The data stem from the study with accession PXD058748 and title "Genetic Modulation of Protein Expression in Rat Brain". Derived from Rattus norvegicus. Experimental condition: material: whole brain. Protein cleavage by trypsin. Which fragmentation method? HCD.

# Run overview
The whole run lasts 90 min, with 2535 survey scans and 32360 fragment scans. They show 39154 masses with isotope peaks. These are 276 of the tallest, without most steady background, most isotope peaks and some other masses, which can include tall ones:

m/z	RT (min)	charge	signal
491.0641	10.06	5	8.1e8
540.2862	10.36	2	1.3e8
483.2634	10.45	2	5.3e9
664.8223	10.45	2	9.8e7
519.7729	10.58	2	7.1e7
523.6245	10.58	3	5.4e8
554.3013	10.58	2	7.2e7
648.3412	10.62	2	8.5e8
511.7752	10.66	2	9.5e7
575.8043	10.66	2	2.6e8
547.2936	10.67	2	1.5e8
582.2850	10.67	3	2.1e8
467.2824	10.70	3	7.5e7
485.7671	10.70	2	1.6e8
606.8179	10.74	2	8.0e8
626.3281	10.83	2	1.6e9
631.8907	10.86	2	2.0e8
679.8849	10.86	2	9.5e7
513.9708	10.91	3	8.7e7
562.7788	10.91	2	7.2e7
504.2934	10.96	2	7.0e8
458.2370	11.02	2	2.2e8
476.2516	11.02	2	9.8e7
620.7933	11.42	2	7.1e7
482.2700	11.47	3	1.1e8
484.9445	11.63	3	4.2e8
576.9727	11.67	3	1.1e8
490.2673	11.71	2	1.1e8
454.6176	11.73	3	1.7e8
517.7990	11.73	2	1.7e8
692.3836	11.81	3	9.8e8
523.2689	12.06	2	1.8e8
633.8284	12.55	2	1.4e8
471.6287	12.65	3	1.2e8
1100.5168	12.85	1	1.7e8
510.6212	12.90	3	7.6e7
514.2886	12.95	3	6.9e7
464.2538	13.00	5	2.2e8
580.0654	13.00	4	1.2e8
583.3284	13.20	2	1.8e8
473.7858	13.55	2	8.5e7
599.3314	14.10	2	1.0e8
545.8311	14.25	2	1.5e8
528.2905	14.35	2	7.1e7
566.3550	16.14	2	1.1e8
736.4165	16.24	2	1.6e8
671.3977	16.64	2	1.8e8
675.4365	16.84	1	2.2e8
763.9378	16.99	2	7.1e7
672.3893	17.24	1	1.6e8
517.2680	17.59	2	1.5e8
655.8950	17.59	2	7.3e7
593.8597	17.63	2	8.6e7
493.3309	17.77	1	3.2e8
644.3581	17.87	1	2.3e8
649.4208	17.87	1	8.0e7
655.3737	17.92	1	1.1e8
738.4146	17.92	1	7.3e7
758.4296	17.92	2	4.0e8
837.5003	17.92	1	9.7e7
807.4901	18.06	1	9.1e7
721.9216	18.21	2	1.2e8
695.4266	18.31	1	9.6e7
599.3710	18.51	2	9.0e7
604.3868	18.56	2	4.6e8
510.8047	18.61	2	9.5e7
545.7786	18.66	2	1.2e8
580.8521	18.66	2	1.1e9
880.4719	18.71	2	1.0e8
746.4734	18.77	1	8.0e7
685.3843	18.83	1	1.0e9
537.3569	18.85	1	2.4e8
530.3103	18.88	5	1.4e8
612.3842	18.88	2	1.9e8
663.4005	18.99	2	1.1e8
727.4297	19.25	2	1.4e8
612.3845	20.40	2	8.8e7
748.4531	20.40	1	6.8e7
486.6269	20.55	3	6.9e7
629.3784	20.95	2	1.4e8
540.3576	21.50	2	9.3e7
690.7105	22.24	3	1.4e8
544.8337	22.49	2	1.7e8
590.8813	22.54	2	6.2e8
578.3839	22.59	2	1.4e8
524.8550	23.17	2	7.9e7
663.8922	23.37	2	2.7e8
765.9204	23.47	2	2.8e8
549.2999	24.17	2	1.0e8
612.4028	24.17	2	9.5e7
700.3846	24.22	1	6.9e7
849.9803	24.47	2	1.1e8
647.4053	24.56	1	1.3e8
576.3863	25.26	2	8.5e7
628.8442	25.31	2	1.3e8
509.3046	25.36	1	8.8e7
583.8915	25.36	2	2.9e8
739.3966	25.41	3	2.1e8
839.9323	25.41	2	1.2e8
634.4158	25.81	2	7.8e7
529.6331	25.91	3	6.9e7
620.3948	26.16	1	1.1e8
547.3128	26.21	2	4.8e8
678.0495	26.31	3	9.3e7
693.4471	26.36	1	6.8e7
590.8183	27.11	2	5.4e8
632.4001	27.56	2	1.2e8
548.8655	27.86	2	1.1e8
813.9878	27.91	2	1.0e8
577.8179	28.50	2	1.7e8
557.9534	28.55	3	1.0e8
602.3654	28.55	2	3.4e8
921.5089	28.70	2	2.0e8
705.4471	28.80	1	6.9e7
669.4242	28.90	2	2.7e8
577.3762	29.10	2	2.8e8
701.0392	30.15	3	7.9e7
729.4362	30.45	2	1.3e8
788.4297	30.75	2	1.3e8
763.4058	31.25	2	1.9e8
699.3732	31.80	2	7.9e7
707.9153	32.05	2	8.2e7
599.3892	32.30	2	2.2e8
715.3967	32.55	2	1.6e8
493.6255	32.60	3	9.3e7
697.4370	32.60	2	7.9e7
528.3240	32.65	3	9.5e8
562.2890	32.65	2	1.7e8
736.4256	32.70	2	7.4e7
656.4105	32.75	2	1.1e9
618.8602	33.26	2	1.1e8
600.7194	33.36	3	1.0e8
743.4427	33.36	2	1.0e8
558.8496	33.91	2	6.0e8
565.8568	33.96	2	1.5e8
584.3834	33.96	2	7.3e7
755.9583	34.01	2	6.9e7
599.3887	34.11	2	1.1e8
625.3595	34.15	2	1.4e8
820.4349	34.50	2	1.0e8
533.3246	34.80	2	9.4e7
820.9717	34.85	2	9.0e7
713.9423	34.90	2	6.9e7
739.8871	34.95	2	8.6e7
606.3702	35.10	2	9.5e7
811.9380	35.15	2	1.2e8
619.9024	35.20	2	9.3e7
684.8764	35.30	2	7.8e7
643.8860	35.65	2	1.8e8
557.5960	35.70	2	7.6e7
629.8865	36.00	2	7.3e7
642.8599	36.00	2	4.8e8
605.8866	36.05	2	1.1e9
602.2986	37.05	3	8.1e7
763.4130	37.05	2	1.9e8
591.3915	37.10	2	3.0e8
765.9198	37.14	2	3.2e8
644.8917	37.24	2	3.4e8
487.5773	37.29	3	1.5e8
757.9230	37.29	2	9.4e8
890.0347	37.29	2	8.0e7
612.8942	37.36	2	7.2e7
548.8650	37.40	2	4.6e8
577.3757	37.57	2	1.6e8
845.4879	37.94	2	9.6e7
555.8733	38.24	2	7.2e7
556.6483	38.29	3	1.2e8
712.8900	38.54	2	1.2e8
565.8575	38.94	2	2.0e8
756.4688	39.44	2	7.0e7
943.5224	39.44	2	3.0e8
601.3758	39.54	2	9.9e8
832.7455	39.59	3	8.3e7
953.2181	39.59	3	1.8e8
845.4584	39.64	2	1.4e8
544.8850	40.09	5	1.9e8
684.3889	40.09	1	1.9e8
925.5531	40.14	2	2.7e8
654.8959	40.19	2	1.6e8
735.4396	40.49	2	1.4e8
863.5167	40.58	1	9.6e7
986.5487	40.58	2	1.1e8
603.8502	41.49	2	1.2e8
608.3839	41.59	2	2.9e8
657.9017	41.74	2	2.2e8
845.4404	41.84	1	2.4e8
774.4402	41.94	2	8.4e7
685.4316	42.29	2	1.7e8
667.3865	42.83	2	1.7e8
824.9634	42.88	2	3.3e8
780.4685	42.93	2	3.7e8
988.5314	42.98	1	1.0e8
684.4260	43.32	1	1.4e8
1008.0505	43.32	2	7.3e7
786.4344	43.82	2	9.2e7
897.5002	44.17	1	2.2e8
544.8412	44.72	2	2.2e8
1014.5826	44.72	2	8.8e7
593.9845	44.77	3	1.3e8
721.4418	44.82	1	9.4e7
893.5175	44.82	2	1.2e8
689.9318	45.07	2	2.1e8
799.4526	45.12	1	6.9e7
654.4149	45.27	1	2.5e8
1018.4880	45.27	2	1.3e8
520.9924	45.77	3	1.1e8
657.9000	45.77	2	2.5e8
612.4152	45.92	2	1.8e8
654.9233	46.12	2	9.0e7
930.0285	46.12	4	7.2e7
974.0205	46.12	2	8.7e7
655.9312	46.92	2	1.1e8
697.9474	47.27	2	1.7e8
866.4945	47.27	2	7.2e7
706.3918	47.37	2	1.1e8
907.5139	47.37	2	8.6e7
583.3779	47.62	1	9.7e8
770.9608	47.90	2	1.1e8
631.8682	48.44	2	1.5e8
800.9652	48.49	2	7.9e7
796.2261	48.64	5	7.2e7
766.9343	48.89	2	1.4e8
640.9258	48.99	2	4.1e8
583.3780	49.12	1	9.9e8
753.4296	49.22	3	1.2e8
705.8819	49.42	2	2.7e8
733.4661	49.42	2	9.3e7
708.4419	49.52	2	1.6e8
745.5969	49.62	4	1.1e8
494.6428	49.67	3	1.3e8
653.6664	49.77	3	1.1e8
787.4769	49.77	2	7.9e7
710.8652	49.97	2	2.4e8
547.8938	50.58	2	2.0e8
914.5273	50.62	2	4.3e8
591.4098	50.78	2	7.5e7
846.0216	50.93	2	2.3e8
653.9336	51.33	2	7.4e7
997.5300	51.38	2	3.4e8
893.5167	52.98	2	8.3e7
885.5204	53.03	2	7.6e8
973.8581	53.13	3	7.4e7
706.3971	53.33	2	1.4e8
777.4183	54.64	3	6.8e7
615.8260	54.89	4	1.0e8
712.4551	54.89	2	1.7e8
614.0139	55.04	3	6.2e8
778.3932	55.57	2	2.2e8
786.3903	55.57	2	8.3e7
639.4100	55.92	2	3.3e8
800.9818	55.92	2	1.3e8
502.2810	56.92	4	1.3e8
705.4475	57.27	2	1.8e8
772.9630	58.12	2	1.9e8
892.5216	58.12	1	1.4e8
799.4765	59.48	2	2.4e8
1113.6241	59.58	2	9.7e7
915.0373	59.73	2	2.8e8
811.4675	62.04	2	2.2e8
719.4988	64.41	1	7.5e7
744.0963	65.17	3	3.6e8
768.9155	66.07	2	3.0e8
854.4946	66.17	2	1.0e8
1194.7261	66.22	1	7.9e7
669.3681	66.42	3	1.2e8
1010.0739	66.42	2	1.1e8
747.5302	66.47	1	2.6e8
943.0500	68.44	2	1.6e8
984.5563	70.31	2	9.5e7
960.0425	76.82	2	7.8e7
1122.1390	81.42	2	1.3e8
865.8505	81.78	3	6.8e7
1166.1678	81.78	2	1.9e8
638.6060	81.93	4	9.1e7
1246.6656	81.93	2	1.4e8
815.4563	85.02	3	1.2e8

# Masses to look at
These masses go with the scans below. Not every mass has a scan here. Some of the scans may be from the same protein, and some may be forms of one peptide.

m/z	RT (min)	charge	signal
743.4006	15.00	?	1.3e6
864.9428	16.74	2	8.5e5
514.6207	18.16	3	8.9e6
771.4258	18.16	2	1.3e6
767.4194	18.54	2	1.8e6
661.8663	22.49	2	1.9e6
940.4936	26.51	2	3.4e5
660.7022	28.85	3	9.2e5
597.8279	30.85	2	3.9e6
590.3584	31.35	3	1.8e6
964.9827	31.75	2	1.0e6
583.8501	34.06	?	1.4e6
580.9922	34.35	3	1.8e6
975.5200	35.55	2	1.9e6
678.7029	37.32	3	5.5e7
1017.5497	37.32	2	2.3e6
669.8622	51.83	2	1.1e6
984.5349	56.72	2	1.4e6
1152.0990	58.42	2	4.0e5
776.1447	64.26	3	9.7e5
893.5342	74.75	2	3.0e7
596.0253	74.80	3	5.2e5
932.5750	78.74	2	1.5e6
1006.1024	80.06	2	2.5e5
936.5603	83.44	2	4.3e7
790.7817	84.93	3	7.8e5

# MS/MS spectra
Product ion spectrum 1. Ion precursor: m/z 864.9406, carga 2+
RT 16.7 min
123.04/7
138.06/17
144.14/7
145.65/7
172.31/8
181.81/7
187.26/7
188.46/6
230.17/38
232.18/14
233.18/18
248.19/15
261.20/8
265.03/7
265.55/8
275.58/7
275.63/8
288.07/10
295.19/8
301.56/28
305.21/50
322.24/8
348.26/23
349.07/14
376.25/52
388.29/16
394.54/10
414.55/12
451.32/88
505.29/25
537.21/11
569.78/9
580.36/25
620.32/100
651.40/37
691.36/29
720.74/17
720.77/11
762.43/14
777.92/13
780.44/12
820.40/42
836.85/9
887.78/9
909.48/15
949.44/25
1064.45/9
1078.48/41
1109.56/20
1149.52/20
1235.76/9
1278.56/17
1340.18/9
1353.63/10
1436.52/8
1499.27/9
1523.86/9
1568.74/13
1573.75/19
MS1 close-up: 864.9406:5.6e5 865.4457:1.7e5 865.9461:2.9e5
Marked peaks:
| m/z | ion |
|---|---|
| 451.32 | y1 |
| 580.36 | y2 |
| 651.40 | y3 |
| 780.44 | y4 |
| 909.48 | y5 |
| 1109.56 | y7 |
| 1353.63 | y9 |
| 376.25 | b1 |
| 505.29 | b2 |
| 620.32 | b3 |
| 691.36 | b4 |
| 820.40 | b5 |
| 949.44 | b6 |
| 1078.48 | b7 |
| 1149.52 | b8 |
| 1278.56 | b9 |
| 762.43 | y4-H2O |
| 348.26 | a1 |
| 305.21 | whole tag |
Match: [TMTpro]-AEDAEEEAEK[TMTpro] - 99%
Source protein: DnaJ (Hsp40) homolog, subfamily C, member 28 (Dnajc28, A0A8I6ACY5)

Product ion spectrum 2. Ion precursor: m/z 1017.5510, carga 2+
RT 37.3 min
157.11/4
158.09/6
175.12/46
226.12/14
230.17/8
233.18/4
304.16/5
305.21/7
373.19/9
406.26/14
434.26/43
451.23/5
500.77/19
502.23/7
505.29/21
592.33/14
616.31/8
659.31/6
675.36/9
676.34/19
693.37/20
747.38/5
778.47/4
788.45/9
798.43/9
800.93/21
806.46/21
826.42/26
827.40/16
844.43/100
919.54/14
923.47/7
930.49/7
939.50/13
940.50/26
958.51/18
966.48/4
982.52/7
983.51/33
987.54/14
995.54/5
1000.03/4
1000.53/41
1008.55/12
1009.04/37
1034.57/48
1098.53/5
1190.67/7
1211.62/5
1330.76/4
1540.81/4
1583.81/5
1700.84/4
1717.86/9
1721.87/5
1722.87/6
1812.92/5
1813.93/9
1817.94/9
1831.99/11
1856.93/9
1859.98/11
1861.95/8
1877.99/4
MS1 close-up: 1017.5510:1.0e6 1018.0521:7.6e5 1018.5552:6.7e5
Marked peaks:
| m/z | ion |
|---|---|
| 175.12 | y1 |
| 304.16 | y2 |
| 451.23 | y3 |
| 676.34 | y5 |
| 747.38 | y6 |
| 844.43 | y7 |
| 1000.53 | y8 |
| 500.77 | y8²⁺ |
| 800.93 | y14²⁺ |
| 434.26 | b1 |
| 505.29 | b2 |
| 592.33 | b3 |
| 693.37 | b4 |
| 806.46 | b5 |
| 919.54 | b6 |
| 1034.57 | b7 |
| 1190.67 | b8 |
| 1859.98 | b14 |
| 930.49 | b14²⁺ |
| 157.11 | y1-H2O |
| 158.09 | y1-NH3 |
| 659.31 | y5-NH3 |
| 826.42 | y7-H2O |
| 827.40 | y7-NH3 |
| 982.52 | y8-H2O |
| 983.51 | y8-NH3 |
| 1098.53 | y9-NH3 |
| 1211.62 | y10-NH3 |
| 1583.81 | y14-NH3 |
| 675.36 | b4-H2O |
| 788.45 | b5-H2O |
| 406.26 | a1 |
| 778.47 | a5 |
| 1831.99 | a14 |
| 1008.55 | p-H2O²⁺ |
| 1009.04 | p-NH3²⁺ |
| 226.12 | int(PQ) |
| 373.19 | int(PQF) |
| 502.23 | int(PQFE) |
| 305.21 | whole tag |
Match: [TMTpro]-EASTLIDRPAPQFER - 99%
Source protein: Erythrocyte membrane protein band 4.1-like 2 (Epb41l2, A0A0G2K162)

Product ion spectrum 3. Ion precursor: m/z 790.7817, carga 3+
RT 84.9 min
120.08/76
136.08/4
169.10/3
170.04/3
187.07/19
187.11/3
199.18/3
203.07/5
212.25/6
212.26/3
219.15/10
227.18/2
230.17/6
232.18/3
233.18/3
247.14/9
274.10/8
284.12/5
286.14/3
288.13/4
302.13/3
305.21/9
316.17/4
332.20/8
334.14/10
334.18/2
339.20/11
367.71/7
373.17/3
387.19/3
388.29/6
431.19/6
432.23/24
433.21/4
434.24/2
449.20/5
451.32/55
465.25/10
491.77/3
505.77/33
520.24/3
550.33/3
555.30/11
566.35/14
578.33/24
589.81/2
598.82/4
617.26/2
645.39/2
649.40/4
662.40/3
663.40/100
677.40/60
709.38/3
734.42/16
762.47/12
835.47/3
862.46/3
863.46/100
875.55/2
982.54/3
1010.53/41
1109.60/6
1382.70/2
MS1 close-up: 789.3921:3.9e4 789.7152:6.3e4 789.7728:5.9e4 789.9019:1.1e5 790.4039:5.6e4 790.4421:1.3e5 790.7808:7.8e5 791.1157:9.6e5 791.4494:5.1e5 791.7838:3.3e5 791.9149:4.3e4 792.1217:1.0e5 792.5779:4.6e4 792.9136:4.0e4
Marked peaks:
| m/z | ion |
|---|---|
| 451.32 | y1 |
| 566.35 | y2 |
| 663.40 | y3 |
| 332.20 | y3²⁺ |
| 762.47 | y4 |
| 875.55 | y5 |
| 465.25 | b1 |
| 578.33 | b2 |
| 677.40 | b3 |
| 734.42 | b4 |
| 863.46 | b5 |
| 1010.53 | b6 |
| 1109.60 | b7 |
| 1382.70 | b10 |
| 645.39 | y3-H2O |
| 550.33 | a2 |
| 649.40 | a3 |
| 835.47 | a5 |
| 982.54 | a6 |
| 169.10 | int(VS-H2O) |
| 187.07 | int(GE) |
| 187.11 | int(VS) |
| 199.18 | int(LL-CO) |
| 203.07 | int(SD) |
| 219.15 | int(FV-CO) |
| 227.18 | int(LL) |
| 247.14 | int(FV) |
| 274.10 | int(SDA) |
| 284.12 | int(VSD-H2O) |
| 286.14 | int(VGE) |
| 302.13 | int(VSD) |
| 316.17 | int(FVS-H2O) |
| 334.14 | int(GEF) |
| 334.18 | int(FVS) |
| 373.17 | int(VSDA) |
| 387.19 | int(SDAL) |
| 433.21 | int(VGEF) |
| 449.20 | int(FVSD) |
| 120.08 | immonium F |
| 305.21 | whole tag |
Match: [TMTpro]-C[Carbamidomethyl]LVGEFVSDALLVPDK[TMTpro] - 99%
Source protein: Amyloid-beta precursor protein (App, P08592)

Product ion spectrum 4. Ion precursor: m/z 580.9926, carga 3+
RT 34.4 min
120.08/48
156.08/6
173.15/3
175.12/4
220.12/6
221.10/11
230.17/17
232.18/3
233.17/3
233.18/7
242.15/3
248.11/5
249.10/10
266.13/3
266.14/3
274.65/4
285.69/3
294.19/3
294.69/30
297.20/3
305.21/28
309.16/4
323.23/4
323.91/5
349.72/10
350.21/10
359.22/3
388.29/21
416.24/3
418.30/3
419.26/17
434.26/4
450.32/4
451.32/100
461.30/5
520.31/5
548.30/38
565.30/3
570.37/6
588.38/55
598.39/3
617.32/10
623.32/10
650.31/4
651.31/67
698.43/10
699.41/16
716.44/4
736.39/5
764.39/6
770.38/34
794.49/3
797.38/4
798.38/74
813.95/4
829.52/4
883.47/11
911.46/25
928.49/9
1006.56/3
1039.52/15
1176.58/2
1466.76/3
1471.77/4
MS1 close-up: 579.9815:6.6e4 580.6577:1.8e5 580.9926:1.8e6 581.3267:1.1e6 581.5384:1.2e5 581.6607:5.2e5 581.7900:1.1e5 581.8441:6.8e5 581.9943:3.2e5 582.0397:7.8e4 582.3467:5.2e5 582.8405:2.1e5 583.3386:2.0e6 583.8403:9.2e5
Marked peaks:
| m/z | ion |
|---|---|
| 451.32 | y1 |
| 588.38 | y2 |
| 294.69 | y2²⁺ |
| 359.22 | y3²⁺ |
| 434.26 | b1 |
| 651.31 | b3 |
| 798.38 | b4 |
| 911.46 | b5 |
| 570.37 | y2-H2O |
| 699.41 | y3-H2O |
| 350.21 | y3-H2O²⁺ |
| 623.32 | a3 |
| 770.38 | a4 |
| 883.47 | a5 |
| 120.08 | immonium F |
| 305.21 | whole tag |
Match: [TMTpro]-EGC[Carbamidomethyl]FIIEHK[TMTpro] - 99%
Source protein: Storkhead box 2 (Stox2, A0A8I5ZTK2)

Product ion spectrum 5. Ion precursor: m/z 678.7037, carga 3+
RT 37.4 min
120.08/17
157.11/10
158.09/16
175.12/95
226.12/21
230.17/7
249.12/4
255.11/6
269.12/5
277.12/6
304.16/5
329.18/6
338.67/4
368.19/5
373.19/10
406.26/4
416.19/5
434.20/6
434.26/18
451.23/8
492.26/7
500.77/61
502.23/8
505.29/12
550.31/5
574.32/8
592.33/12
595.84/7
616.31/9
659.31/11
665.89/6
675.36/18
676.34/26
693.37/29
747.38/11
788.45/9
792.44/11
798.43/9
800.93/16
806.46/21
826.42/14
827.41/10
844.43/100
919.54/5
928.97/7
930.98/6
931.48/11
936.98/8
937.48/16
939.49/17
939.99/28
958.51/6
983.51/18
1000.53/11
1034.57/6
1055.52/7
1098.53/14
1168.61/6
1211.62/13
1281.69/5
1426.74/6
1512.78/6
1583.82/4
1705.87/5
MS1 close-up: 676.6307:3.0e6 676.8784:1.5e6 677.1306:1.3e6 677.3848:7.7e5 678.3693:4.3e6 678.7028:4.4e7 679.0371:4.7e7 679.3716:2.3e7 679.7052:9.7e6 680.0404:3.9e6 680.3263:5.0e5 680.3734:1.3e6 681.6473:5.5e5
Same neutral mass as scan 2, at another charge and at about the same time. The peaks in common include that scan's y2, y3, y5, y6, y7, y8, y8²⁺ and y14²⁺.
Marked peaks:
| m/z | ion |
|---|---|
| 175.12 | y1 |
| 304.16 | y2 |
| 451.23 | y3 |
| 226.12 | y3²⁺ |
| 676.34 | y5 |
| 338.67 | y5²⁺ |
| 747.38 | y6 |
| 844.43 | y7 |
| 1000.53 | y8 |
| 500.77 | y8²⁺ |
| 800.93 | y14²⁺ |
| 434.26 | b1 |
| 505.29 | b2 |
| 592.33 | b3 |
| 693.37 | b4 |
| 806.46 | b5 |
| 919.54 | b6 |
| 1034.57 | b7 |
| 595.84 | b8²⁺ |
| 792.44 | b12²⁺ |
| 157.11 | y1-H2O |
| 158.09 | y1-NH3 |
| 434.20 | y3-NH3 |
| 659.31 | y5-NH3 |
| 826.42 | y7-H2O |
| 827.41 | y7-NH3 |
| 983.51 | y8-NH3 |
| 492.26 | y8-NH3²⁺ |
| 1098.53 | y9-NH3 |
| 1211.62 | y10-NH3 |
| 1512.78 | y13-NH3 |
| 1583.82 | y14-NH3 |
| 574.32 | b3-H2O |
| 675.36 | b4-H2O |
| 788.45 | b5-H2O |
| 406.26 | a1 |
| 249.12 | int(FE-CO) |
| 277.12 | int(FE) |
| 373.19 | int(PQF) |
| 502.23 | int(PQFE) |
| 120.08 | immonium F |
Match: [TMTpro]-EASTLIDRPAPQFER - 99%
Source protein: Erythrocyte membrane protein band 4.1-like 2 (Epb41l2, A0A0G2K162)

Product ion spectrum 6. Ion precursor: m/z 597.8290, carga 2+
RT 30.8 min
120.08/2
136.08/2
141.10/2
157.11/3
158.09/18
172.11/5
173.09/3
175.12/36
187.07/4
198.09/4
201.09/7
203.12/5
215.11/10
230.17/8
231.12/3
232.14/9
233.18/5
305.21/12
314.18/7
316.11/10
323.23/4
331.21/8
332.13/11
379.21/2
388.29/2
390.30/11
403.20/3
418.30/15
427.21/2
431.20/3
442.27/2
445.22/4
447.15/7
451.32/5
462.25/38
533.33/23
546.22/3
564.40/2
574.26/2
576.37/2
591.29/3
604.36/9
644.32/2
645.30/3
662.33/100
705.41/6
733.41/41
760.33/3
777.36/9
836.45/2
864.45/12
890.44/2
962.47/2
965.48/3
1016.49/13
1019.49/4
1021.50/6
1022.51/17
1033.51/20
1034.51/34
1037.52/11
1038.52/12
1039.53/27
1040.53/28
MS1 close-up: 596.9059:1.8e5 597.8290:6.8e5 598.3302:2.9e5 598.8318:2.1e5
Marked peaks:
| m/z | ion |
|---|---|
| 175.12 | y1 |
| 232.14 | y2 |
| 331.21 | y3 |
| 462.25 | y4 |
| 591.29 | y5 |
| 662.33 | y6 |
| 777.36 | y7 |
| 418.30 | b1 |
| 533.33 | b2 |
| 604.36 | b3 |
| 733.41 | b4 |
| 864.45 | b5 |
| 157.11 | y1-H2O |
| 158.09 | y1-NH3 |
| 215.11 | y2-NH3 |
| 314.18 | y3-NH3 |
| 445.22 | y4-NH3 |
| 574.26 | y5-NH3 |
| 644.32 | y6-H2O |
| 645.30 | y6-NH3 |
| 760.33 | y7-NH3 |
| 390.30 | a1 |
| 576.37 | a3 |
| 705.41 | a4 |
| 836.45 | a5 |
| 173.09 | int(AE-CO) |
| 187.07 | int(DA) |
| 201.09 | int(AE) |
| 203.12 | int(MV-CO) |
| 231.12 | int(MV) |
| 316.11 | int(DAE) |
| 332.13 | int(AEM) |
| 431.20 | int(AEMV) |
| 447.15 | int(DAEM) |
| 305.21 | whole tag |
Match: [TMTpro]-IDAEMVGR - 99%
Source protein: Uridine 5'-monophosphate synthase (Umps, A0ABK0M2N2)

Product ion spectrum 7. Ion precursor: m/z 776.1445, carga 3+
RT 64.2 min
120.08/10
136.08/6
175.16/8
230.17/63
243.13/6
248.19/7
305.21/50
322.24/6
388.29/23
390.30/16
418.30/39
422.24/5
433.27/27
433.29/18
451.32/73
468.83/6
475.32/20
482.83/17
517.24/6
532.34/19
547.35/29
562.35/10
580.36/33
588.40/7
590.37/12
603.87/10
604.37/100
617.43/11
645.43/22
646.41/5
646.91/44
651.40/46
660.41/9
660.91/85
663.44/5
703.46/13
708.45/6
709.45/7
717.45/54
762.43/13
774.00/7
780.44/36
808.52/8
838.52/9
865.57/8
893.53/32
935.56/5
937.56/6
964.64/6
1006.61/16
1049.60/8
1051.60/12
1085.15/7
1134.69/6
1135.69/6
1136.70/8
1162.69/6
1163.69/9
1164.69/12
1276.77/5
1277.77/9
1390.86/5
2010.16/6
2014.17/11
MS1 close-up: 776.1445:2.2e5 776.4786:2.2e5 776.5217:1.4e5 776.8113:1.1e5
Marked peaks:
| m/z | ion |
|---|---|
| 451.32 | y1 |
| 580.36 | y2 |
| 651.40 | y3 |
| 780.44 | y4 |
| 893.53 | y5 |
| 1006.61 | y6 |
| 433.27 | b1 |
| 865.57 | b2 |
| 433.29 | b2²⁺ |
| 964.64 | b3 |
| 482.83 | b3²⁺ |
| 547.35 | b4²⁺ |
| 604.37 | b5²⁺ |
| 660.91 | b6²⁺ |
| 717.45 | b7²⁺ |
| 774.00 | b8²⁺ |
| 838.52 | b9²⁺ |
| 562.35 | y2-H2O |
| 762.43 | y4-H2O |
| 708.45 | b7-H2O²⁺ |
| 243.13 | int(LE) |
| 305.21 | whole tag |
Match: [TMTpro]-QK[TMTpro]VENLLLEAEK[TMTpro] - 99%
Source protein: Rho-associated protein kinase 2 (Rock2, Q62868)

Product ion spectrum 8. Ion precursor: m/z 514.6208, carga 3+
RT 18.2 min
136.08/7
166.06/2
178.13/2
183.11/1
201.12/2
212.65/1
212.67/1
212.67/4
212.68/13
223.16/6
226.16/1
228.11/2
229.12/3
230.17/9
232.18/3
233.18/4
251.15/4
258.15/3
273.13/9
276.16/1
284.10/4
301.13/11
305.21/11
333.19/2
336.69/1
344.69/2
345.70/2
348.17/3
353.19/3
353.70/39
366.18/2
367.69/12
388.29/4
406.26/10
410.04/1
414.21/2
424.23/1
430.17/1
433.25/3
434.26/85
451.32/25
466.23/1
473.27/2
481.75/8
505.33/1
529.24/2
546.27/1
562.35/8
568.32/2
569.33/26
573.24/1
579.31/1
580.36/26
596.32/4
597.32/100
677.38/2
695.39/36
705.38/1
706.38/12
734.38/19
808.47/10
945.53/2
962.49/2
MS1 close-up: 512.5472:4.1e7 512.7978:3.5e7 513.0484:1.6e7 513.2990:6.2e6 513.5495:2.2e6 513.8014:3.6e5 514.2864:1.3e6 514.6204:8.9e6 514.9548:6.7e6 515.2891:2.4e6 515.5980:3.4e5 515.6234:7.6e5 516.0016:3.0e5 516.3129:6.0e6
Marked peaks:
| m/z | ion |
|---|---|
| 451.32 | y1 |
| 226.16 | y1²⁺ |
| 580.36 | y2 |
| 695.39 | y3 |
| 808.47 | y4 |
| 945.53 | y5 |
| 473.27 | y5²⁺ |
| 434.26 | b1 |
| 597.32 | b2 |
| 734.38 | b3 |
| 367.69 | b3²⁺ |
| 424.23 | b4²⁺ |
| 962.49 | b5 |
| 481.75 | b5²⁺ |
| 546.27 | b6²⁺ |
| 562.35 | y2-H2O |
| 677.38 | y3-H2O |
| 579.31 | b2-H2O |
| 406.26 | a1 |
| 569.33 | a2 |
| 706.38 | a3 |
| 201.12 | int(ID-CO) |
| 223.16 | int(HI-CO) |
| 229.12 | int(ID) |
| 251.15 | int(HI) |
| 273.13 | int(YH-CO) |
| 301.13 | int(YH) |
| 366.18 | int(HID) |
| 414.21 | int(YHI) |
| 529.24 | int(YHID) |
| 136.08 | immonium Y |
| 305.21 | whole tag |
Match: [TMTpro]-EYHIDEK[TMTpro] - 99%
Source protein: UV excision repair protein RAD23 (Rad23a, A6IY71)

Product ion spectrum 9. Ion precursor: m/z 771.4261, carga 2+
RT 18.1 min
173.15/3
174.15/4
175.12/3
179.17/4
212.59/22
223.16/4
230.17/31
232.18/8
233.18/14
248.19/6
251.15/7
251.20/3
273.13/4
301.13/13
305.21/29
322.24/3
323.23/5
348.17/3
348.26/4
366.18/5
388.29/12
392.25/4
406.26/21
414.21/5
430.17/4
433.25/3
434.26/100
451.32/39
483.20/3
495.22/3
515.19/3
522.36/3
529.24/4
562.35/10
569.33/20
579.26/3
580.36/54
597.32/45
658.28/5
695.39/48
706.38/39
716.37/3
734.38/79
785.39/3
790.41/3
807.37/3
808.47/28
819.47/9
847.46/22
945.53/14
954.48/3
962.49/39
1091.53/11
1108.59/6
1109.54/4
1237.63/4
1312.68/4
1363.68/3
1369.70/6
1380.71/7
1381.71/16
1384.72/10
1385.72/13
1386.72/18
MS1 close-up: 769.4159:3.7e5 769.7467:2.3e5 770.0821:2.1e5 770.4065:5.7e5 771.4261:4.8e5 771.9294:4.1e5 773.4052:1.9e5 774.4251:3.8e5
Same neutral mass as scan 8, in a different charge state and at about the same time. The peaks in common include scan 8's b2, b3, b5, y1, y2, y3, y4 and y5.
Marked peaks:
| m/z | ion |
|---|---|
| 451.32 | y1 |
| 580.36 | y2 |
| 695.39 | y3 |
| 808.47 | y4 |
| 945.53 | y5 |
| 1108.59 | y6 |
| 434.26 | b1 |
| 597.32 | b2 |
| 734.38 | b3 |
| 847.46 | b4 |
| 962.49 | b5 |
| 1091.53 | b6 |
| 562.35 | y2-H2O |
| 716.37 | b3-H2O |
| 406.26 | a1 |
| 569.33 | a2 |
| 706.38 | a3 |
| 819.47 | a4 |
| 223.16 | int(HI-CO) |
| 251.15 | int(HI) |
| 273.13 | int(YH-CO) |
| 301.13 | int(YH) |
| 366.18 | int(HID) |
| 414.21 | int(YHI) |
| 495.22 | int(HIDE) |
| 529.24 | int(YHID) |
| 305.21 | whole tag |
Match: [TMTpro]-EYHIDEK[TMTpro] - 99%
Source protein: UV excision repair protein RAD23 (Rad23a, A6IY71)

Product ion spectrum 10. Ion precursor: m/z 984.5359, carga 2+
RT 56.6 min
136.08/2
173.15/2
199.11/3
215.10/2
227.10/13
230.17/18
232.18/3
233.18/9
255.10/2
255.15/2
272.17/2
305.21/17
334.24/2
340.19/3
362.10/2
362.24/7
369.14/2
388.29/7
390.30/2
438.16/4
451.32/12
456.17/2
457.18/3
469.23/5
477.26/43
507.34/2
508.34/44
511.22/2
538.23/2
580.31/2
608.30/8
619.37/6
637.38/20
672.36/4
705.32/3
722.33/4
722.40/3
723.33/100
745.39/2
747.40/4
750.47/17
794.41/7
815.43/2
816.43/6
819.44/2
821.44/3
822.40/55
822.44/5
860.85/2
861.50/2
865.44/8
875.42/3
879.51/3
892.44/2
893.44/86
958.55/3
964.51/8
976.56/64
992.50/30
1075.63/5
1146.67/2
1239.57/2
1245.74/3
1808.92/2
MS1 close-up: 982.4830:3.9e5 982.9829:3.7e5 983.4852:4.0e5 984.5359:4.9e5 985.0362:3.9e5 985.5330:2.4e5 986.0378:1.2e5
Marked peaks:
| m/z | ion |
|---|---|
| 451.32 | y1 |
| 508.34 | y2 |
| 637.38 | y3 |
| 750.47 | y4 |
| 879.51 | y5 |
| 976.56 | y6 |
| 1075.63 | y7 |
| 1146.67 | y8 |
| 1245.74 | y9 |
| 362.24 | b1 |
| 477.26 | b2 |
| 608.30 | b3 |
| 723.33 | b4 |
| 822.40 | b5 |
| 893.44 | b6 |
| 992.50 | b7 |
| 619.37 | y3-H2O |
| 861.50 | y5-H2O |
| 958.55 | y6-H2O |
| 705.32 | b4-H2O |
| 875.42 | b6-H2O |
| 334.24 | a1 |
| 580.31 | a3 |
| 794.41 | a5 |
| 865.44 | a6 |
| 964.51 | a7 |
| 199.11 | int(PE-CO) |
| 215.10 | int(DV) |
| 227.10 | int(PE) |
| 340.19 | int(PEI) |
| 362.10 | int(DMD) |
| 469.23 | int(PEIE) |
| 305.21 | whole tag |
Match: [TMTpro]-GDMDVAVPEIEGK[TMTpro] - 99%
Source protein: AHNAK nucleoprotein (Ahnak, A0ABK0LFP9)

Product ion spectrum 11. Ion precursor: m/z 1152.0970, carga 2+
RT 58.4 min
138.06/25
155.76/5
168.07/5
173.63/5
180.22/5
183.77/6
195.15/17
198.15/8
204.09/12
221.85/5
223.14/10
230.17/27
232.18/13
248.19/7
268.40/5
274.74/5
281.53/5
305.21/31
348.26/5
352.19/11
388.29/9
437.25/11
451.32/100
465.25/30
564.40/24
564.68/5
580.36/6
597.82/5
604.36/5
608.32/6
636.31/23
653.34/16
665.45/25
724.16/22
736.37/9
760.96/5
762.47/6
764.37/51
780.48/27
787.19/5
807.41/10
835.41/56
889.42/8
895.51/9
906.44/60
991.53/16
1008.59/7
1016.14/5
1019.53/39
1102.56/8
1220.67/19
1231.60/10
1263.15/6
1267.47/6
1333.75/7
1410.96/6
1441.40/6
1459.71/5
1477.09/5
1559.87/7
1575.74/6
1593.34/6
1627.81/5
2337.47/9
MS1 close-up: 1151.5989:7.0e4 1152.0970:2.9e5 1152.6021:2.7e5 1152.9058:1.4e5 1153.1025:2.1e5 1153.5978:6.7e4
Marked peaks:
| m/z | ion |
|---|---|
| 451.32 | y1 |
| 564.40 | y2 |
| 665.45 | y3 |
| 780.48 | y4 |
| 895.51 | y5 |
| 1008.59 | y6 |
| 465.25 | b1 |
| 636.31 | b3 |
| 764.37 | b4 |
| 835.41 | b5 |
| 906.44 | b6 |
| 1019.53 | b7 |
| 762.47 | y4-H2O |
| 1220.67 | y8-CH4SO |
| 1333.75 | y9-CH4SO |
| 889.42 | b6-NH3 |
| 1102.56 | b8-CH4SO |
| 1231.60 | b9-CH4SO |
| 437.25 | a1 |
| 608.32 | a3 |
| 736.37 | a4 |
| 807.41 | a5 |
| 991.53 | a7 |
| 305.21 | whole tag |
Match: [TMTpro]-C[Carbamidomethyl]GNQAAIM[Oxidation]ELDDTLK[TMTpro] - 99%
Source protein: Serine/threonine-protein phosphatase 2A catalytic subunit alpha isoform (Ppp2ca, P63331) (or a close relative)

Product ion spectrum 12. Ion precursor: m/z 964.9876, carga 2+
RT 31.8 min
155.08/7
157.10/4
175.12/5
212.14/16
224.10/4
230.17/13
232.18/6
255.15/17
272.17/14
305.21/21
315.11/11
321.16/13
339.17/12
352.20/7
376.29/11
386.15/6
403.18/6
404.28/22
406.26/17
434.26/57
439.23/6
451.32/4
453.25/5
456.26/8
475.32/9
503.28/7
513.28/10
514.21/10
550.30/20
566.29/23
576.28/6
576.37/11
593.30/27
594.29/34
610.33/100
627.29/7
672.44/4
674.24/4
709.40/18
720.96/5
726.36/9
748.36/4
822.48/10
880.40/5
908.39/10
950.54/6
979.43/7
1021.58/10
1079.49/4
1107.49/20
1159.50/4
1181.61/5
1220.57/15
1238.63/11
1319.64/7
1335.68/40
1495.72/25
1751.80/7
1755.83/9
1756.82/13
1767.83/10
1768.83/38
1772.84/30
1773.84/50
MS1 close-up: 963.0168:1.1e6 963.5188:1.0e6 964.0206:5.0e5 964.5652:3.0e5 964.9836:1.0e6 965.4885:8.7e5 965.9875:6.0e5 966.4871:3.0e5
Marked peaks:
| m/z | ion |
|---|---|
| 175.12 | y1 |
| 272.17 | y2 |
| 456.26 | y4 |
| 513.28 | y5 |
| 610.33 | y6 |
| 709.40 | y7 |
| 822.48 | y8 |
| 950.54 | y9 |
| 1021.58 | y10 |
| 1181.61 | y11 |
| 1238.63 | y12 |
| 1335.68 | y13 |
| 1495.72 | y14 |
| 434.26 | b1 |
| 594.29 | b2 |
| 748.36 | b4 |
| 908.39 | b5 |
| 979.43 | b6 |
| 1107.49 | b7 |
| 1220.57 | b8 |
| 1319.64 | b9 |
| 255.15 | y2-NH3 |
| 439.23 | y4-NH3 |
| 593.30 | y6-NH3 |
| 576.28 | b2-H2O |
| 406.26 | a1 |
| 566.29 | a2 |
| 880.40 | a5 |
| 1079.49 | a7 |
| 155.08 | int(PG) |
| 315.11 | int(C[Carbamidomethyl]PG) |
| 339.17 | int(PGPS) |
| 386.15 | int(PGC[Carbamidomethyl]A) |
| 514.21 | int(PGC[Carbamidomethyl]AQ) |
| 627.29 | int(PGC[Carbamidomethyl]AQL) |
| 305.21 | whole tag |
Match: [TMTpro]-EC[Carbamidomethyl]PGC[Carbamidomethyl]AQLVPGPSPR - 99%
Source protein: NMDA receptor synaptonuclear signaling and neuronal migration factor (Nsmf, D4AAJ2)

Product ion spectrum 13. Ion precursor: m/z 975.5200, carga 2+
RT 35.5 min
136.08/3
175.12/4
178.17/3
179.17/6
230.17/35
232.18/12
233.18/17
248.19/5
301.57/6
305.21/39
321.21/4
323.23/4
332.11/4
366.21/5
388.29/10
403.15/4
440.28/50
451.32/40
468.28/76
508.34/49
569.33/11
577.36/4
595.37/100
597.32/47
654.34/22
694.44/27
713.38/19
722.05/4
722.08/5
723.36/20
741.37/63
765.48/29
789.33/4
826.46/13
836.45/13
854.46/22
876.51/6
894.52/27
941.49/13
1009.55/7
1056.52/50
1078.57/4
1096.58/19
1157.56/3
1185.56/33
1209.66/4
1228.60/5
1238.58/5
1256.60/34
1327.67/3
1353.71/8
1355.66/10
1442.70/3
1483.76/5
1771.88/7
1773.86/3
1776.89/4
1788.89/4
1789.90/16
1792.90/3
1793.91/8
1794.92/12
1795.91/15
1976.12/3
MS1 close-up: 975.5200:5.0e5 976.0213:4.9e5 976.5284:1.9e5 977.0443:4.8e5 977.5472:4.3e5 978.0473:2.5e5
Marked peaks:
| m/z | ion |
|---|---|
| 451.32 | y1 |
| 508.34 | y2 |
| 595.37 | y3 |
| 694.44 | y4 |
| 765.48 | y5 |
| 894.52 | y6 |
| 1009.55 | y7 |
| 1096.58 | y8 |
| 1209.66 | y9 |
| 1353.71 | y11 |
| 468.28 | b1 |
| 597.32 | b2 |
| 654.34 | b3 |
| 741.37 | b4 |
| 854.46 | b5 |
| 941.49 | b6 |
| 1056.52 | b7 |
| 1185.56 | b8 |
| 1256.60 | b9 |
| 1355.66 | b10 |
| 1442.70 | b11 |
| 577.36 | y3-H2O |
| 876.51 | y6-H2O |
| 1078.57 | y8-H2O |
| 723.36 | b4-H2O |
| 836.45 | b5-H2O |
| 1238.58 | b9-H2O |
| 440.28 | a1 |
| 569.33 | a2 |
| 713.38 | a4 |
| 826.46 | a5 |
| 1157.56 | a8 |
| 1228.60 | a9 |
| 1327.67 | a10 |
| 332.11 | int(SDE) |
| 403.15 | int(SDEA) |
| 136.08 | immonium Y |
| 305.21 | whole tag |
Match: [TMTpro]-YEGSISDEAVSGK[TMTpro] - 99%
Source protein: NMDA receptor synaptonuclear signaling and neuronal migration factor (Nsmf, D4AAJ2)

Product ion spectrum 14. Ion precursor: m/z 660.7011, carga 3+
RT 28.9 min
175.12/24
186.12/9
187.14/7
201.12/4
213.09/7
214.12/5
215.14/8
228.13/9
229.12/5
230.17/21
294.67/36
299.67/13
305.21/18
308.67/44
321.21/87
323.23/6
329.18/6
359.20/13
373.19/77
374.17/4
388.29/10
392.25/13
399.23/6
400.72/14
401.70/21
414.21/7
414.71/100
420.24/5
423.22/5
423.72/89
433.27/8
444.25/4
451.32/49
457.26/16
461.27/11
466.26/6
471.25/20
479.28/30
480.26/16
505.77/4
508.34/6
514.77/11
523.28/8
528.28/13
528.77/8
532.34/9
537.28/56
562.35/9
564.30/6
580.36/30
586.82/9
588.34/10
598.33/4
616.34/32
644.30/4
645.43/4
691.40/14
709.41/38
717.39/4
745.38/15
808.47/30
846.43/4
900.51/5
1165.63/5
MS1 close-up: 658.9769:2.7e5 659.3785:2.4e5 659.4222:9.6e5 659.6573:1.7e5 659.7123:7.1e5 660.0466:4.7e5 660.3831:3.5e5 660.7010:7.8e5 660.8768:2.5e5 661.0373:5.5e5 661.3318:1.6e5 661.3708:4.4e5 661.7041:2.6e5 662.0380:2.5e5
Marked peaks:
| m/z | ion |
|---|---|
| 451.32 | y1 |
| 580.36 | y2 |
| 709.41 | y3 |
| 808.47 | y4 |
| 392.25 | b1 |
| 479.28 | b2 |
| 616.34 | b3 |
| 308.67 | b3²⁺ |
| 745.38 | b4 |
| 373.19 | b4²⁺ |
| 846.43 | b5 |
| 423.72 | b5²⁺ |
| 480.26 | b6²⁺ |
| 537.28 | b7²⁺ |
| 586.82 | b8²⁺ |
| 562.35 | y2-H2O |
| 691.40 | y3-H2O |
| 461.27 | b2-H2O |
| 598.33 | b3-H2O |
| 299.67 | b3-H2O²⁺ |
| 414.71 | b5-H2O²⁺ |
| 471.25 | b6-H2O²⁺ |
| 528.28 | b7-H2O²⁺ |
| 528.77 | b7-NH3²⁺ |
| 588.34 | a3 |
| 717.39 | a4 |
| 186.12 | int(NV-CO) |
| 187.14 | int(TL-CO) |
| 201.12 | int(VE-CO) |
| 214.12 | int(NV) |
| 215.14 | int(TL) |
| 228.13 | int(LN) |
| 229.12 | int(VE) |
| 329.18 | int(TLN) |
| 305.21 | whole tag |
Match: [TMTpro]-SSHETLNVVEEK[TMTpro] - 99%
Source protein: Erythrocyte membrane protein band 4.1-like 2 (Epb41l2, A0A0G2K162)

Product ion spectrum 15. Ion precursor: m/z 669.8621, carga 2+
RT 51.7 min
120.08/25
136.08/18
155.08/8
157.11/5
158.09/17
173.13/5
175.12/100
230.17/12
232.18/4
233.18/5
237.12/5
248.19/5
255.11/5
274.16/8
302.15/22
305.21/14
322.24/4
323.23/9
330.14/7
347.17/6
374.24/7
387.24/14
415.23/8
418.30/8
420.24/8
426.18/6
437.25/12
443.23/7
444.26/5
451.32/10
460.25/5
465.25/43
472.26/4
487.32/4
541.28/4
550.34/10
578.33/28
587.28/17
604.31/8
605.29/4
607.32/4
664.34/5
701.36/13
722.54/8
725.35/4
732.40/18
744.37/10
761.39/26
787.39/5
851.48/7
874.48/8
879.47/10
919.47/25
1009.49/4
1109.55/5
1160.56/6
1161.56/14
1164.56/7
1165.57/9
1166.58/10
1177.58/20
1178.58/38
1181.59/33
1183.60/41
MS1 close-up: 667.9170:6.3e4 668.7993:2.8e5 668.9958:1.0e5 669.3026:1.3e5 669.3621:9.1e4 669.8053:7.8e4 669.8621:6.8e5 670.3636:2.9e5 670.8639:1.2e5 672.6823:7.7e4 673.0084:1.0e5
Marked peaks:
| m/z | ion |
|---|---|
| 175.12 | y1 |
| 347.17 | y3 |
| 460.25 | y4 |
| 607.32 | y5 |
| 664.34 | y6 |
| 761.39 | y7 |
| 874.48 | y8 |
| 465.25 | b1 |
| 578.33 | b2 |
| 732.40 | b4 |
| 879.47 | b5 |
| 157.11 | y1-H2O |
| 158.09 | y1-NH3 |
| 330.14 | y3-NH3 |
| 443.23 | y4-NH3 |
| 744.37 | y7-NH3 |
| 437.25 | a1 |
| 550.34 | a2 |
| 851.48 | a5 |
| 155.08 | int(PG) |
| 302.15 | int(PGF) |
| 415.23 | int(LPGF) |
| 472.26 | int(PGFLG) |
| 587.28 | int(PGFLGD) |
| 120.08 | immonium F |
| 305.21 | whole tag |
Match: [TMTpro]-C[Carbamidomethyl]LPGFLGDR - 99%
Source protein: Prolow-density lipoprotein receptor-related protein 1 (Lrp1, G3V928)

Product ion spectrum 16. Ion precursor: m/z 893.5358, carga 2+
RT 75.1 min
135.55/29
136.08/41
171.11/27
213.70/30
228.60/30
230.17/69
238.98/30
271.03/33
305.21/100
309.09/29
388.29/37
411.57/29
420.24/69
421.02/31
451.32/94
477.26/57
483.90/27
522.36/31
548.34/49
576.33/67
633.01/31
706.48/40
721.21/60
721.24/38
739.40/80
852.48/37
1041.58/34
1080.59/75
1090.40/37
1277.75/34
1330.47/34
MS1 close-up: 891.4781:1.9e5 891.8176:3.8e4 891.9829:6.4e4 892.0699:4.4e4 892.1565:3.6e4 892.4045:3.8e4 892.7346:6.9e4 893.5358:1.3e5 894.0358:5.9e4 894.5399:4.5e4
Marked peaks:
| m/z | ion |
|---|---|
| 451.32 | y1 |
| 522.36 | y2 |
| 706.48 | y4 |
| 420.24 | b1 |
| 477.26 | b2 |
| 576.33 | b3 |
| 739.40 | b4 |
| 852.48 | b5 |
| 1080.59 | b7 |
| 548.34 | a3 |
| 136.08 | immonium Y |
| 305.21 | whole tag |
Match: [TMTpro]-DGVYILDLAAK[TMTpro] - 99%
Source protein: ATP-citrate synthase (Acly, P16638)

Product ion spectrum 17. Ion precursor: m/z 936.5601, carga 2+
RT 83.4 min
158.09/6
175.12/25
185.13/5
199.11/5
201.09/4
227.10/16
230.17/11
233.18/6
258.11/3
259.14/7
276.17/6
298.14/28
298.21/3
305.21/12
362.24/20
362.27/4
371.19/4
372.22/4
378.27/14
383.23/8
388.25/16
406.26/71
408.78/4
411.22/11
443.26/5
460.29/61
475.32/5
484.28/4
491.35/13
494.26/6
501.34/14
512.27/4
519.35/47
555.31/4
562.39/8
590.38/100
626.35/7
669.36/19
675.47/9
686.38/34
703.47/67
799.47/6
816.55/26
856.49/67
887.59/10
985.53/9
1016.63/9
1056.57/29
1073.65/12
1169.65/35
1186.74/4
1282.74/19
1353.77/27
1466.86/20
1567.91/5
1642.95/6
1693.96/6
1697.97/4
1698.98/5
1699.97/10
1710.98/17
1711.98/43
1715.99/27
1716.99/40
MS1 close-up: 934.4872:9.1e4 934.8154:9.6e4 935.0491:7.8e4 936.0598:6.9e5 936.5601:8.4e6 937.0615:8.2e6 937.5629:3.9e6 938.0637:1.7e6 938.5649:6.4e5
Marked peaks:
| m/z | ion |
|---|---|
| 175.12 | y1 |
| 276.17 | y2 |
| 460.29 | y4 |
| 686.38 | y6 |
| 799.47 | y7 |
| 856.49 | y8 |
| 985.53 | y9 |
| 1056.57 | y10 |
| 1169.65 | y11 |
| 1282.74 | y12 |
| 1353.77 | y13 |
| 1466.86 | y14 |
| 406.26 | b1 |
| 519.35 | b2 |
| 590.38 | b3 |
| 703.47 | b4 |
| 816.55 | b5 |
| 887.59 | b6 |
| 1016.63 | b7 |
| 1073.65 | b8 |
| 1186.74 | b9 |
| 158.09 | y1-NH3 |
| 259.14 | y2-NH3 |
| 372.22 | y3-NH3 |
| 443.26 | y4-NH3 |
| 669.36 | y6-NH3 |
| 501.34 | b2-H2O |
| 378.27 | a1 |
| 491.35 | a2 |
| 562.39 | a3 |
| 675.47 | a4 |
| 185.13 | int(IA) |
| 199.11 | int(PE-CO) |
| 201.09 | int(AE) |
| 227.10 | int(PE) |
| 258.11 | int(AEG) |
| 298.14 | int(PEA) |
| 298.21 | int(IAI) |
| 371.19 | int(IAEG) |
| 411.22 | int(IPEA) |
| 512.27 | int(PEALT) |
| 305.21 | whole tag |
Match: [TMTpro]-TIAIIAEGIPEALTR - 90%; else [TMTpro]-TLAIIAEGIPEALTR - 5%
Mass alone cannot separate the I and L versions.
Source protein: ATP-citrate synthase (Acly, P16638)

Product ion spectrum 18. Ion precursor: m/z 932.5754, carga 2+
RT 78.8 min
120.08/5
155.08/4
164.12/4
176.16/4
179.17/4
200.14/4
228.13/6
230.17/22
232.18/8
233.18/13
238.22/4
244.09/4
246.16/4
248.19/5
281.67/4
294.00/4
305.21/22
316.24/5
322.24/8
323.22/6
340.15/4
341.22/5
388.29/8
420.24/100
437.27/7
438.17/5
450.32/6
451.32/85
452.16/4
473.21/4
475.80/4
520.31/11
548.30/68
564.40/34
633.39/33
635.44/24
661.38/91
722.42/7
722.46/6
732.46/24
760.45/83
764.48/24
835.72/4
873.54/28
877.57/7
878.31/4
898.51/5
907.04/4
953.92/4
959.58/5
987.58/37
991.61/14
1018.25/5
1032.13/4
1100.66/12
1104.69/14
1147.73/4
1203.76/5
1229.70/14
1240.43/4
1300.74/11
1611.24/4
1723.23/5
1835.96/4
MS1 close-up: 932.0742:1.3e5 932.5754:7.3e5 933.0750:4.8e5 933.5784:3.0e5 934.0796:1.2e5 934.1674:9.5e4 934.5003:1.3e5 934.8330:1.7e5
Marked peaks:
| m/z | ion |
|---|---|
| 451.32 | y1 |
| 564.40 | y2 |
| 635.44 | y3 |
| 764.48 | y4 |
| 877.57 | y5 |
| 991.61 | y6 |
| 1104.69 | y7 |
| 1203.76 | y8 |
| 420.24 | b1 |
| 548.30 | b2 |
| 661.38 | b3 |
| 760.45 | b4 |
| 873.54 | b5 |
| 987.58 | b6 |
| 1100.66 | b7 |
| 1229.70 | b8 |
| 1300.74 | b9 |
| 520.31 | a2 |
| 633.39 | a3 |
| 732.46 | a4 |
| 959.58 | a6 |
| 200.14 | int(LN-CO) |
| 228.13 | int(LN) |
| 341.22 | int(QLV) |
| 305.21 | whole tag |
Match: [TMTpro]-DQLVLNIEALK[TMTpro] - 99%
Source protein: PTPRF interacting protein alpha 1 (Ppfia1, A0A0G2K3L9)

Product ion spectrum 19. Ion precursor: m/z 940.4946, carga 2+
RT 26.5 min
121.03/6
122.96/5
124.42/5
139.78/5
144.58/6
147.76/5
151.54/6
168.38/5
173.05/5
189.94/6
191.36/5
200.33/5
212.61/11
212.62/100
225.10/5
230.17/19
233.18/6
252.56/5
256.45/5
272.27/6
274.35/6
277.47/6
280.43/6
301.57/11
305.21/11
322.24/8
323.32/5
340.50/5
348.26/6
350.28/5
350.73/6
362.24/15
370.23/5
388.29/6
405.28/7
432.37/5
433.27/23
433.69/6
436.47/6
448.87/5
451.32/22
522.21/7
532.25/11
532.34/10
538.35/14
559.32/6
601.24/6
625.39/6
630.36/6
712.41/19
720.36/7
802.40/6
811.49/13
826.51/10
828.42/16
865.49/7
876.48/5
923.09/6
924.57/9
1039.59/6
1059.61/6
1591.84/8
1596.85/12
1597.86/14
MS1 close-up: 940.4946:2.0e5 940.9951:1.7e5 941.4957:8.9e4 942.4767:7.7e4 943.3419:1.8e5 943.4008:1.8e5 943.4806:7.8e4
Marked peaks:
| m/z | ion |
|---|---|
| 451.32 | y1 |
| 538.35 | y2 |
| 625.39 | y3 |
| 712.41 | y4 |
| 811.49 | y5 |
| 924.57 | y6 |
| 1039.59 | y7 |
| 362.24 | b1 |
| 559.32 | b4-CH4SO |
| 630.36 | b5-CH4SO |
| 305.21 | whole tag |
Match: [TMTpro]-GM[Oxidation]GGAM[Oxidation]DLVSSSK[TMTpro] - 99%
Source protein: Succinyl-CoA:3-ketoacid coenzyme A transferase 1, mitochondrial (Oxct1, B2GV06)

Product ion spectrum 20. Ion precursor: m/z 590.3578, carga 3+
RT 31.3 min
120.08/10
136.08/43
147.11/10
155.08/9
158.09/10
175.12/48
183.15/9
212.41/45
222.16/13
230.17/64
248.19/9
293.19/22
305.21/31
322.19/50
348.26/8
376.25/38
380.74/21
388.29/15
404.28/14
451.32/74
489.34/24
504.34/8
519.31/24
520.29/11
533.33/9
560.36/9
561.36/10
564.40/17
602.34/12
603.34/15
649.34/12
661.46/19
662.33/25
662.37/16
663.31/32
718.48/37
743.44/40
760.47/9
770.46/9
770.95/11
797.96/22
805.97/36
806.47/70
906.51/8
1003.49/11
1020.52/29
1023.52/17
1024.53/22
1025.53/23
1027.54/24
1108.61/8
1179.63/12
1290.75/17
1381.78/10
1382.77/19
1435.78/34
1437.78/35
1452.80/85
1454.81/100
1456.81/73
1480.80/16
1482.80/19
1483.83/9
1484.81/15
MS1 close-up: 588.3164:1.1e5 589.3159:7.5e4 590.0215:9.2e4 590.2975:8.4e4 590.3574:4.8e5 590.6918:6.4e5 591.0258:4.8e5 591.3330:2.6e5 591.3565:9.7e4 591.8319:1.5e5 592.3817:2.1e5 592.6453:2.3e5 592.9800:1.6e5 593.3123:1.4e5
Marked peaks:
| m/z | ion |
|---|---|
| 451.32 | y1 |
| 564.40 | y2 |
| 661.46 | y3 |
| 718.48 | y4 |
| 376.25 | b1 |
| 489.34 | b2 |
| 760.47 | b4 |
| 380.74 | b4²⁺ |
| 1108.61 | b7 |
| 743.44 | b4-NH3 |
| 906.51 | b5-NH3 |
| 348.26 | a1 |
| 136.08 | immonium Y |
| 305.21 | whole tag |
Match: [TMTpro]-AIRDYQGPLK[TMTpro] - 99%
Source protein: a variant or close relative of ATP-citrate synthase (Acly, P16638)

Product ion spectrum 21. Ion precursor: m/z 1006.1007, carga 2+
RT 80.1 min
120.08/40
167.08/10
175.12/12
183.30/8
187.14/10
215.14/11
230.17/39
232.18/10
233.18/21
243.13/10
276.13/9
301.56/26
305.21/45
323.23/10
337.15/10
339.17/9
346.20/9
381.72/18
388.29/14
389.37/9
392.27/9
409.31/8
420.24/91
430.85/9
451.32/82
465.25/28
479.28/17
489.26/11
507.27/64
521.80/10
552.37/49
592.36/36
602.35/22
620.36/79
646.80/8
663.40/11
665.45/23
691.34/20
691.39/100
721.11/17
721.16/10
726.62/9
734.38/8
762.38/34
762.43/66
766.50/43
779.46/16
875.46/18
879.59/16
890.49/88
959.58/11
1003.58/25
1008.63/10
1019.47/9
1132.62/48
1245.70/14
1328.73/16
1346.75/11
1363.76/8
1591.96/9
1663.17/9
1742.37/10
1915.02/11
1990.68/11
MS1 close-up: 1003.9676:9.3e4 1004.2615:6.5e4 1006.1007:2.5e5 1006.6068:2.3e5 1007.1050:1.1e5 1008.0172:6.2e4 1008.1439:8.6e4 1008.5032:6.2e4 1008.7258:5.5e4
Marked peaks:
| m/z | ion |
|---|---|
| 451.32 | y1 |
| 552.37 | y2 |
| 665.45 | y3 |
| 766.50 | y4 |
| 879.59 | y5 |
| 1008.63 | y6 |
| 1591.96 | y12 |
| 420.24 | b1 |
| 507.27 | b2 |
| 620.36 | b3 |
| 691.39 | b4 |
| 762.43 | b5 |
| 890.49 | b6 |
| 1003.58 | b7 |
| 1132.62 | b8 |
| 1245.70 | b9 |
| 1346.75 | b10 |
| 489.26 | b2-H2O |
| 602.35 | b3-H2O |
| 1328.73 | b10-H2O |
| 479.28 | a2 |
| 592.36 | a3 |
| 663.40 | a4 |
| 187.14 | int(IT-CO) |
| 215.14 | int(IT) |
| 243.13 | int(LE) |
| 305.21 | whole tag |
Match: [TMTpro]-DSLAAQLEITLTK[TMTpro] - 99%
Source protein: Rho-associated protein kinase 2 (Rock2, Q62868)

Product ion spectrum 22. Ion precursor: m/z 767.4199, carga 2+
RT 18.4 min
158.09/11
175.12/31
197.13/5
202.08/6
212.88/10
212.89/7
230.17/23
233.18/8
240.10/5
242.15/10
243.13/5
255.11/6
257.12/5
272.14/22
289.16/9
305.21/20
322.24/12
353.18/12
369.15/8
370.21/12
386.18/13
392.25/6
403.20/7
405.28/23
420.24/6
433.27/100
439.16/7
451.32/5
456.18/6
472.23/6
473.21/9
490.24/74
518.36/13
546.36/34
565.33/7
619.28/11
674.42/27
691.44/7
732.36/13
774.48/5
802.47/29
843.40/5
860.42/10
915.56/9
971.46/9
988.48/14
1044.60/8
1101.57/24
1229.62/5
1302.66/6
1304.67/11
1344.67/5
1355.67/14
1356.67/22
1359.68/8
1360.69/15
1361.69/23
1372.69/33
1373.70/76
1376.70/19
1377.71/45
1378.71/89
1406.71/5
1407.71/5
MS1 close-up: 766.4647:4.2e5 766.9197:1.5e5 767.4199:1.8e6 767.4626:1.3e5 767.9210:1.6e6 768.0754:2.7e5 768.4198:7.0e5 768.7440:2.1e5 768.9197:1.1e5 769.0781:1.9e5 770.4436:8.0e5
Marked peaks:
| m/z | ion |
|---|---|
| 175.12 | y1 |
| 289.16 | y2 |
| 403.20 | y3 |
| 490.24 | y4 |
| 619.28 | y5 |
| 732.36 | y6 |
| 860.42 | y7 |
| 988.48 | y8 |
| 1101.57 | y9 |
| 433.27 | b1 |
| 546.36 | b2 |
| 674.42 | b3 |
| 802.47 | b4 |
| 915.56 | b5 |
| 1044.60 | b6 |
| 158.09 | y1-NH3 |
| 272.14 | y2-NH3 |
| 386.18 | y3-NH3 |
| 472.23 | y4-H2O |
| 473.21 | y4-NH3 |
| 843.40 | y7-NH3 |
| 971.46 | y8-NH3 |
| 405.28 | a1 |
| 518.36 | a2 |
| 774.48 | a4 |
| 202.08 | int(SN) |
| 242.15 | int(IQ) |
| 243.13 | int(LE) |
| 257.12 | int(QQ) |
| 370.21 | int(IQQ) |
| 305.21 | whole tag |
Match: [TMTpro]-QIQQLESNNR - 99%
Source protein: Rho-associated protein kinase 2 (Rock2, Q62868)

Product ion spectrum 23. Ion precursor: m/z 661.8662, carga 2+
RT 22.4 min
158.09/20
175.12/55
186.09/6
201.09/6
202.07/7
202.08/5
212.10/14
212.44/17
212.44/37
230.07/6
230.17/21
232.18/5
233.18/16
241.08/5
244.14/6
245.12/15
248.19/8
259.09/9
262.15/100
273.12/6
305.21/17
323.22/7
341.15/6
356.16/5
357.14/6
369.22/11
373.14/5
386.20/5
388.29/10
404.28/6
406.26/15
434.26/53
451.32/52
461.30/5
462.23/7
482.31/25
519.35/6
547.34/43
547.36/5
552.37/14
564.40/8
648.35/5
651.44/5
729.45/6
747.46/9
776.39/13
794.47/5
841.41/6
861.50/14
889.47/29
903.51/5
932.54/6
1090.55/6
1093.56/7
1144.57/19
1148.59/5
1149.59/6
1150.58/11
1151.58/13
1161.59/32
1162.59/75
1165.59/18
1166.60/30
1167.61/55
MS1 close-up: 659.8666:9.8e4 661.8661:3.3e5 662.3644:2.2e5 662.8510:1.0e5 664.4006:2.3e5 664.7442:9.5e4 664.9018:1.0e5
Marked peaks:
| m/z | ion |
|---|---|
| 175.12 | y1 |
| 262.15 | y2 |
| 462.23 | y4 |
| 776.39 | y7 |
| 889.47 | y8 |
| 434.26 | b1 |
| 547.34 | b2 |
| 747.46 | b4 |
| 861.50 | b5 |
| 932.54 | b6 |
| 158.09 | y1-NH3 |
| 244.14 | y2-H2O |
| 245.12 | y2-NH3 |
| 729.45 | b4-H2O |
| 406.26 | a1 |
| 519.35 | a2 |
| 273.12 | int(SNA) |
| 386.20 | int(LSNA) |
| 305.21 | whole tag |
Match: [TMTpro]-EILSNAESR - 99%
Source protein: DnaJ homolog subfamily C member 12 (Dnajc12, Q925T0)

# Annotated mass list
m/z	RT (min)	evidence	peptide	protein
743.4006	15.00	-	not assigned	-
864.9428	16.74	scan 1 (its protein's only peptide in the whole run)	[TMTpro]-AEDAEEEAEK[TMTpro]	Dnajc28 (rests on one peptide)
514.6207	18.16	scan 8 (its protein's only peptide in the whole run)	[TMTpro]-EYHIDEK[TMTpro]	Rad23a (rests on one peptide)
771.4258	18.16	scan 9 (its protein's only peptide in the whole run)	[TMTpro]-EYHIDEK[TMTpro]	Rad23a (rests on one peptide)
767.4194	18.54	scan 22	[TMTpro]-QIQQLESNNR	Rock2
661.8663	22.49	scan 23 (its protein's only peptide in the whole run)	[TMTpro]-EILSNAESR	Dnajc12 (rests on one peptide)
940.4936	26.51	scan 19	[TMTpro]-GM[Oxidation]GGAM[Oxidation]DLVSSSK[TMTpro]	Oxct1
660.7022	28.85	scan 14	[TMTpro]-SSHETLNVVEEK[TMTpro]	Epb41l2
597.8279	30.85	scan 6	[TMTpro]-IDAEMVGR	Umps
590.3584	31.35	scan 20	[TMTpro]-AIRDYQGPLK[TMTpro]	a variant or close relative of Acly
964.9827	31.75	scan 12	[TMTpro]-EC[Carbamidomethyl]PGC[Carbamidomethyl]AQLVPGPSPR	Nsmf
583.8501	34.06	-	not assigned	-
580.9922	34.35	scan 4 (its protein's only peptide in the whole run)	[TMTpro]-EGC[Carbamidomethyl]FIIEHK[TMTpro]	Stox2 (rests on one peptide)
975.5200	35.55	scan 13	[TMTpro]-YEGSISDEAVSGK[TMTpro]	Nsmf
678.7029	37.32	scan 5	[TMTpro]-EASTLIDRPAPQFER	Epb41l2
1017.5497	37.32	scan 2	[TMTpro]-EASTLIDRPAPQFER	Epb41l2
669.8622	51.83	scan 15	[TMTpro]-C[Carbamidomethyl]LPGFLGDR	Lrp1
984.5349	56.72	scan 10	[TMTpro]-GDMDVAVPEIEGK[TMTpro]	Ahnak
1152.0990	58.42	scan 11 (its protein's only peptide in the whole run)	[TMTpro]-C[Carbamidomethyl]GNQAAIM[Oxidation]ELDDTLK[TMTpro]	Ppp2ca (or a close relative) (rests on one peptide)
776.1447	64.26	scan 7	[TMTpro]-QK[TMTpro]VENLLLEAEK[TMTpro]	Rock2
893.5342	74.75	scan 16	[TMTpro]-DGVYILDLAAK[TMTpro]	Acly
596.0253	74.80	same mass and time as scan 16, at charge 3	[TMTpro]-DGVYILDLAAK[TMTpro]	Acly
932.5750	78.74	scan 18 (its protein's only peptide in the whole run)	[TMTpro]-DQLVLNIEALK[TMTpro]	Ppfia1 (rests on one peptide)
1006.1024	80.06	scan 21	[TMTpro]-DSLAAQLEITLTK[TMTpro]	Rock2
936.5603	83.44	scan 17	[TMTpro]-TIAIIAEGIPEALTR	Acly
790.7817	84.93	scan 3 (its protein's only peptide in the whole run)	[TMTpro]-C[Carbamidomethyl]LVGEFVSDALLVPDK[TMTpro]	App (rests on one peptide)

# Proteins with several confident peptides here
- Scans 2, 5 and 14: 2 peptides of Erythrocyte membrane protein band 4.1-like 2 (Epb41l2, A0A0G2K162). These scans cover residues 522-536 and 726-737 of its 1048 residues.
- Scans 7, 21 and 22: 3 peptides of Rho-associated protein kinase 2 (Rock2, Q62868). These scans cover residues 591-600, 748-759 and 909-921 of its 1388 residues.
- Scans 12 and 13: 2 peptides of NMDA receptor synaptonuclear signaling and neuronal migration factor (Nsmf, D4AAJ2). These scans cover residues 79-91 and 168-182 of its 533 residues.
- Scans 16, 17 and 20: 3 peptides of ATP-citrate synthase (Acly, P16638) or of its close relatives.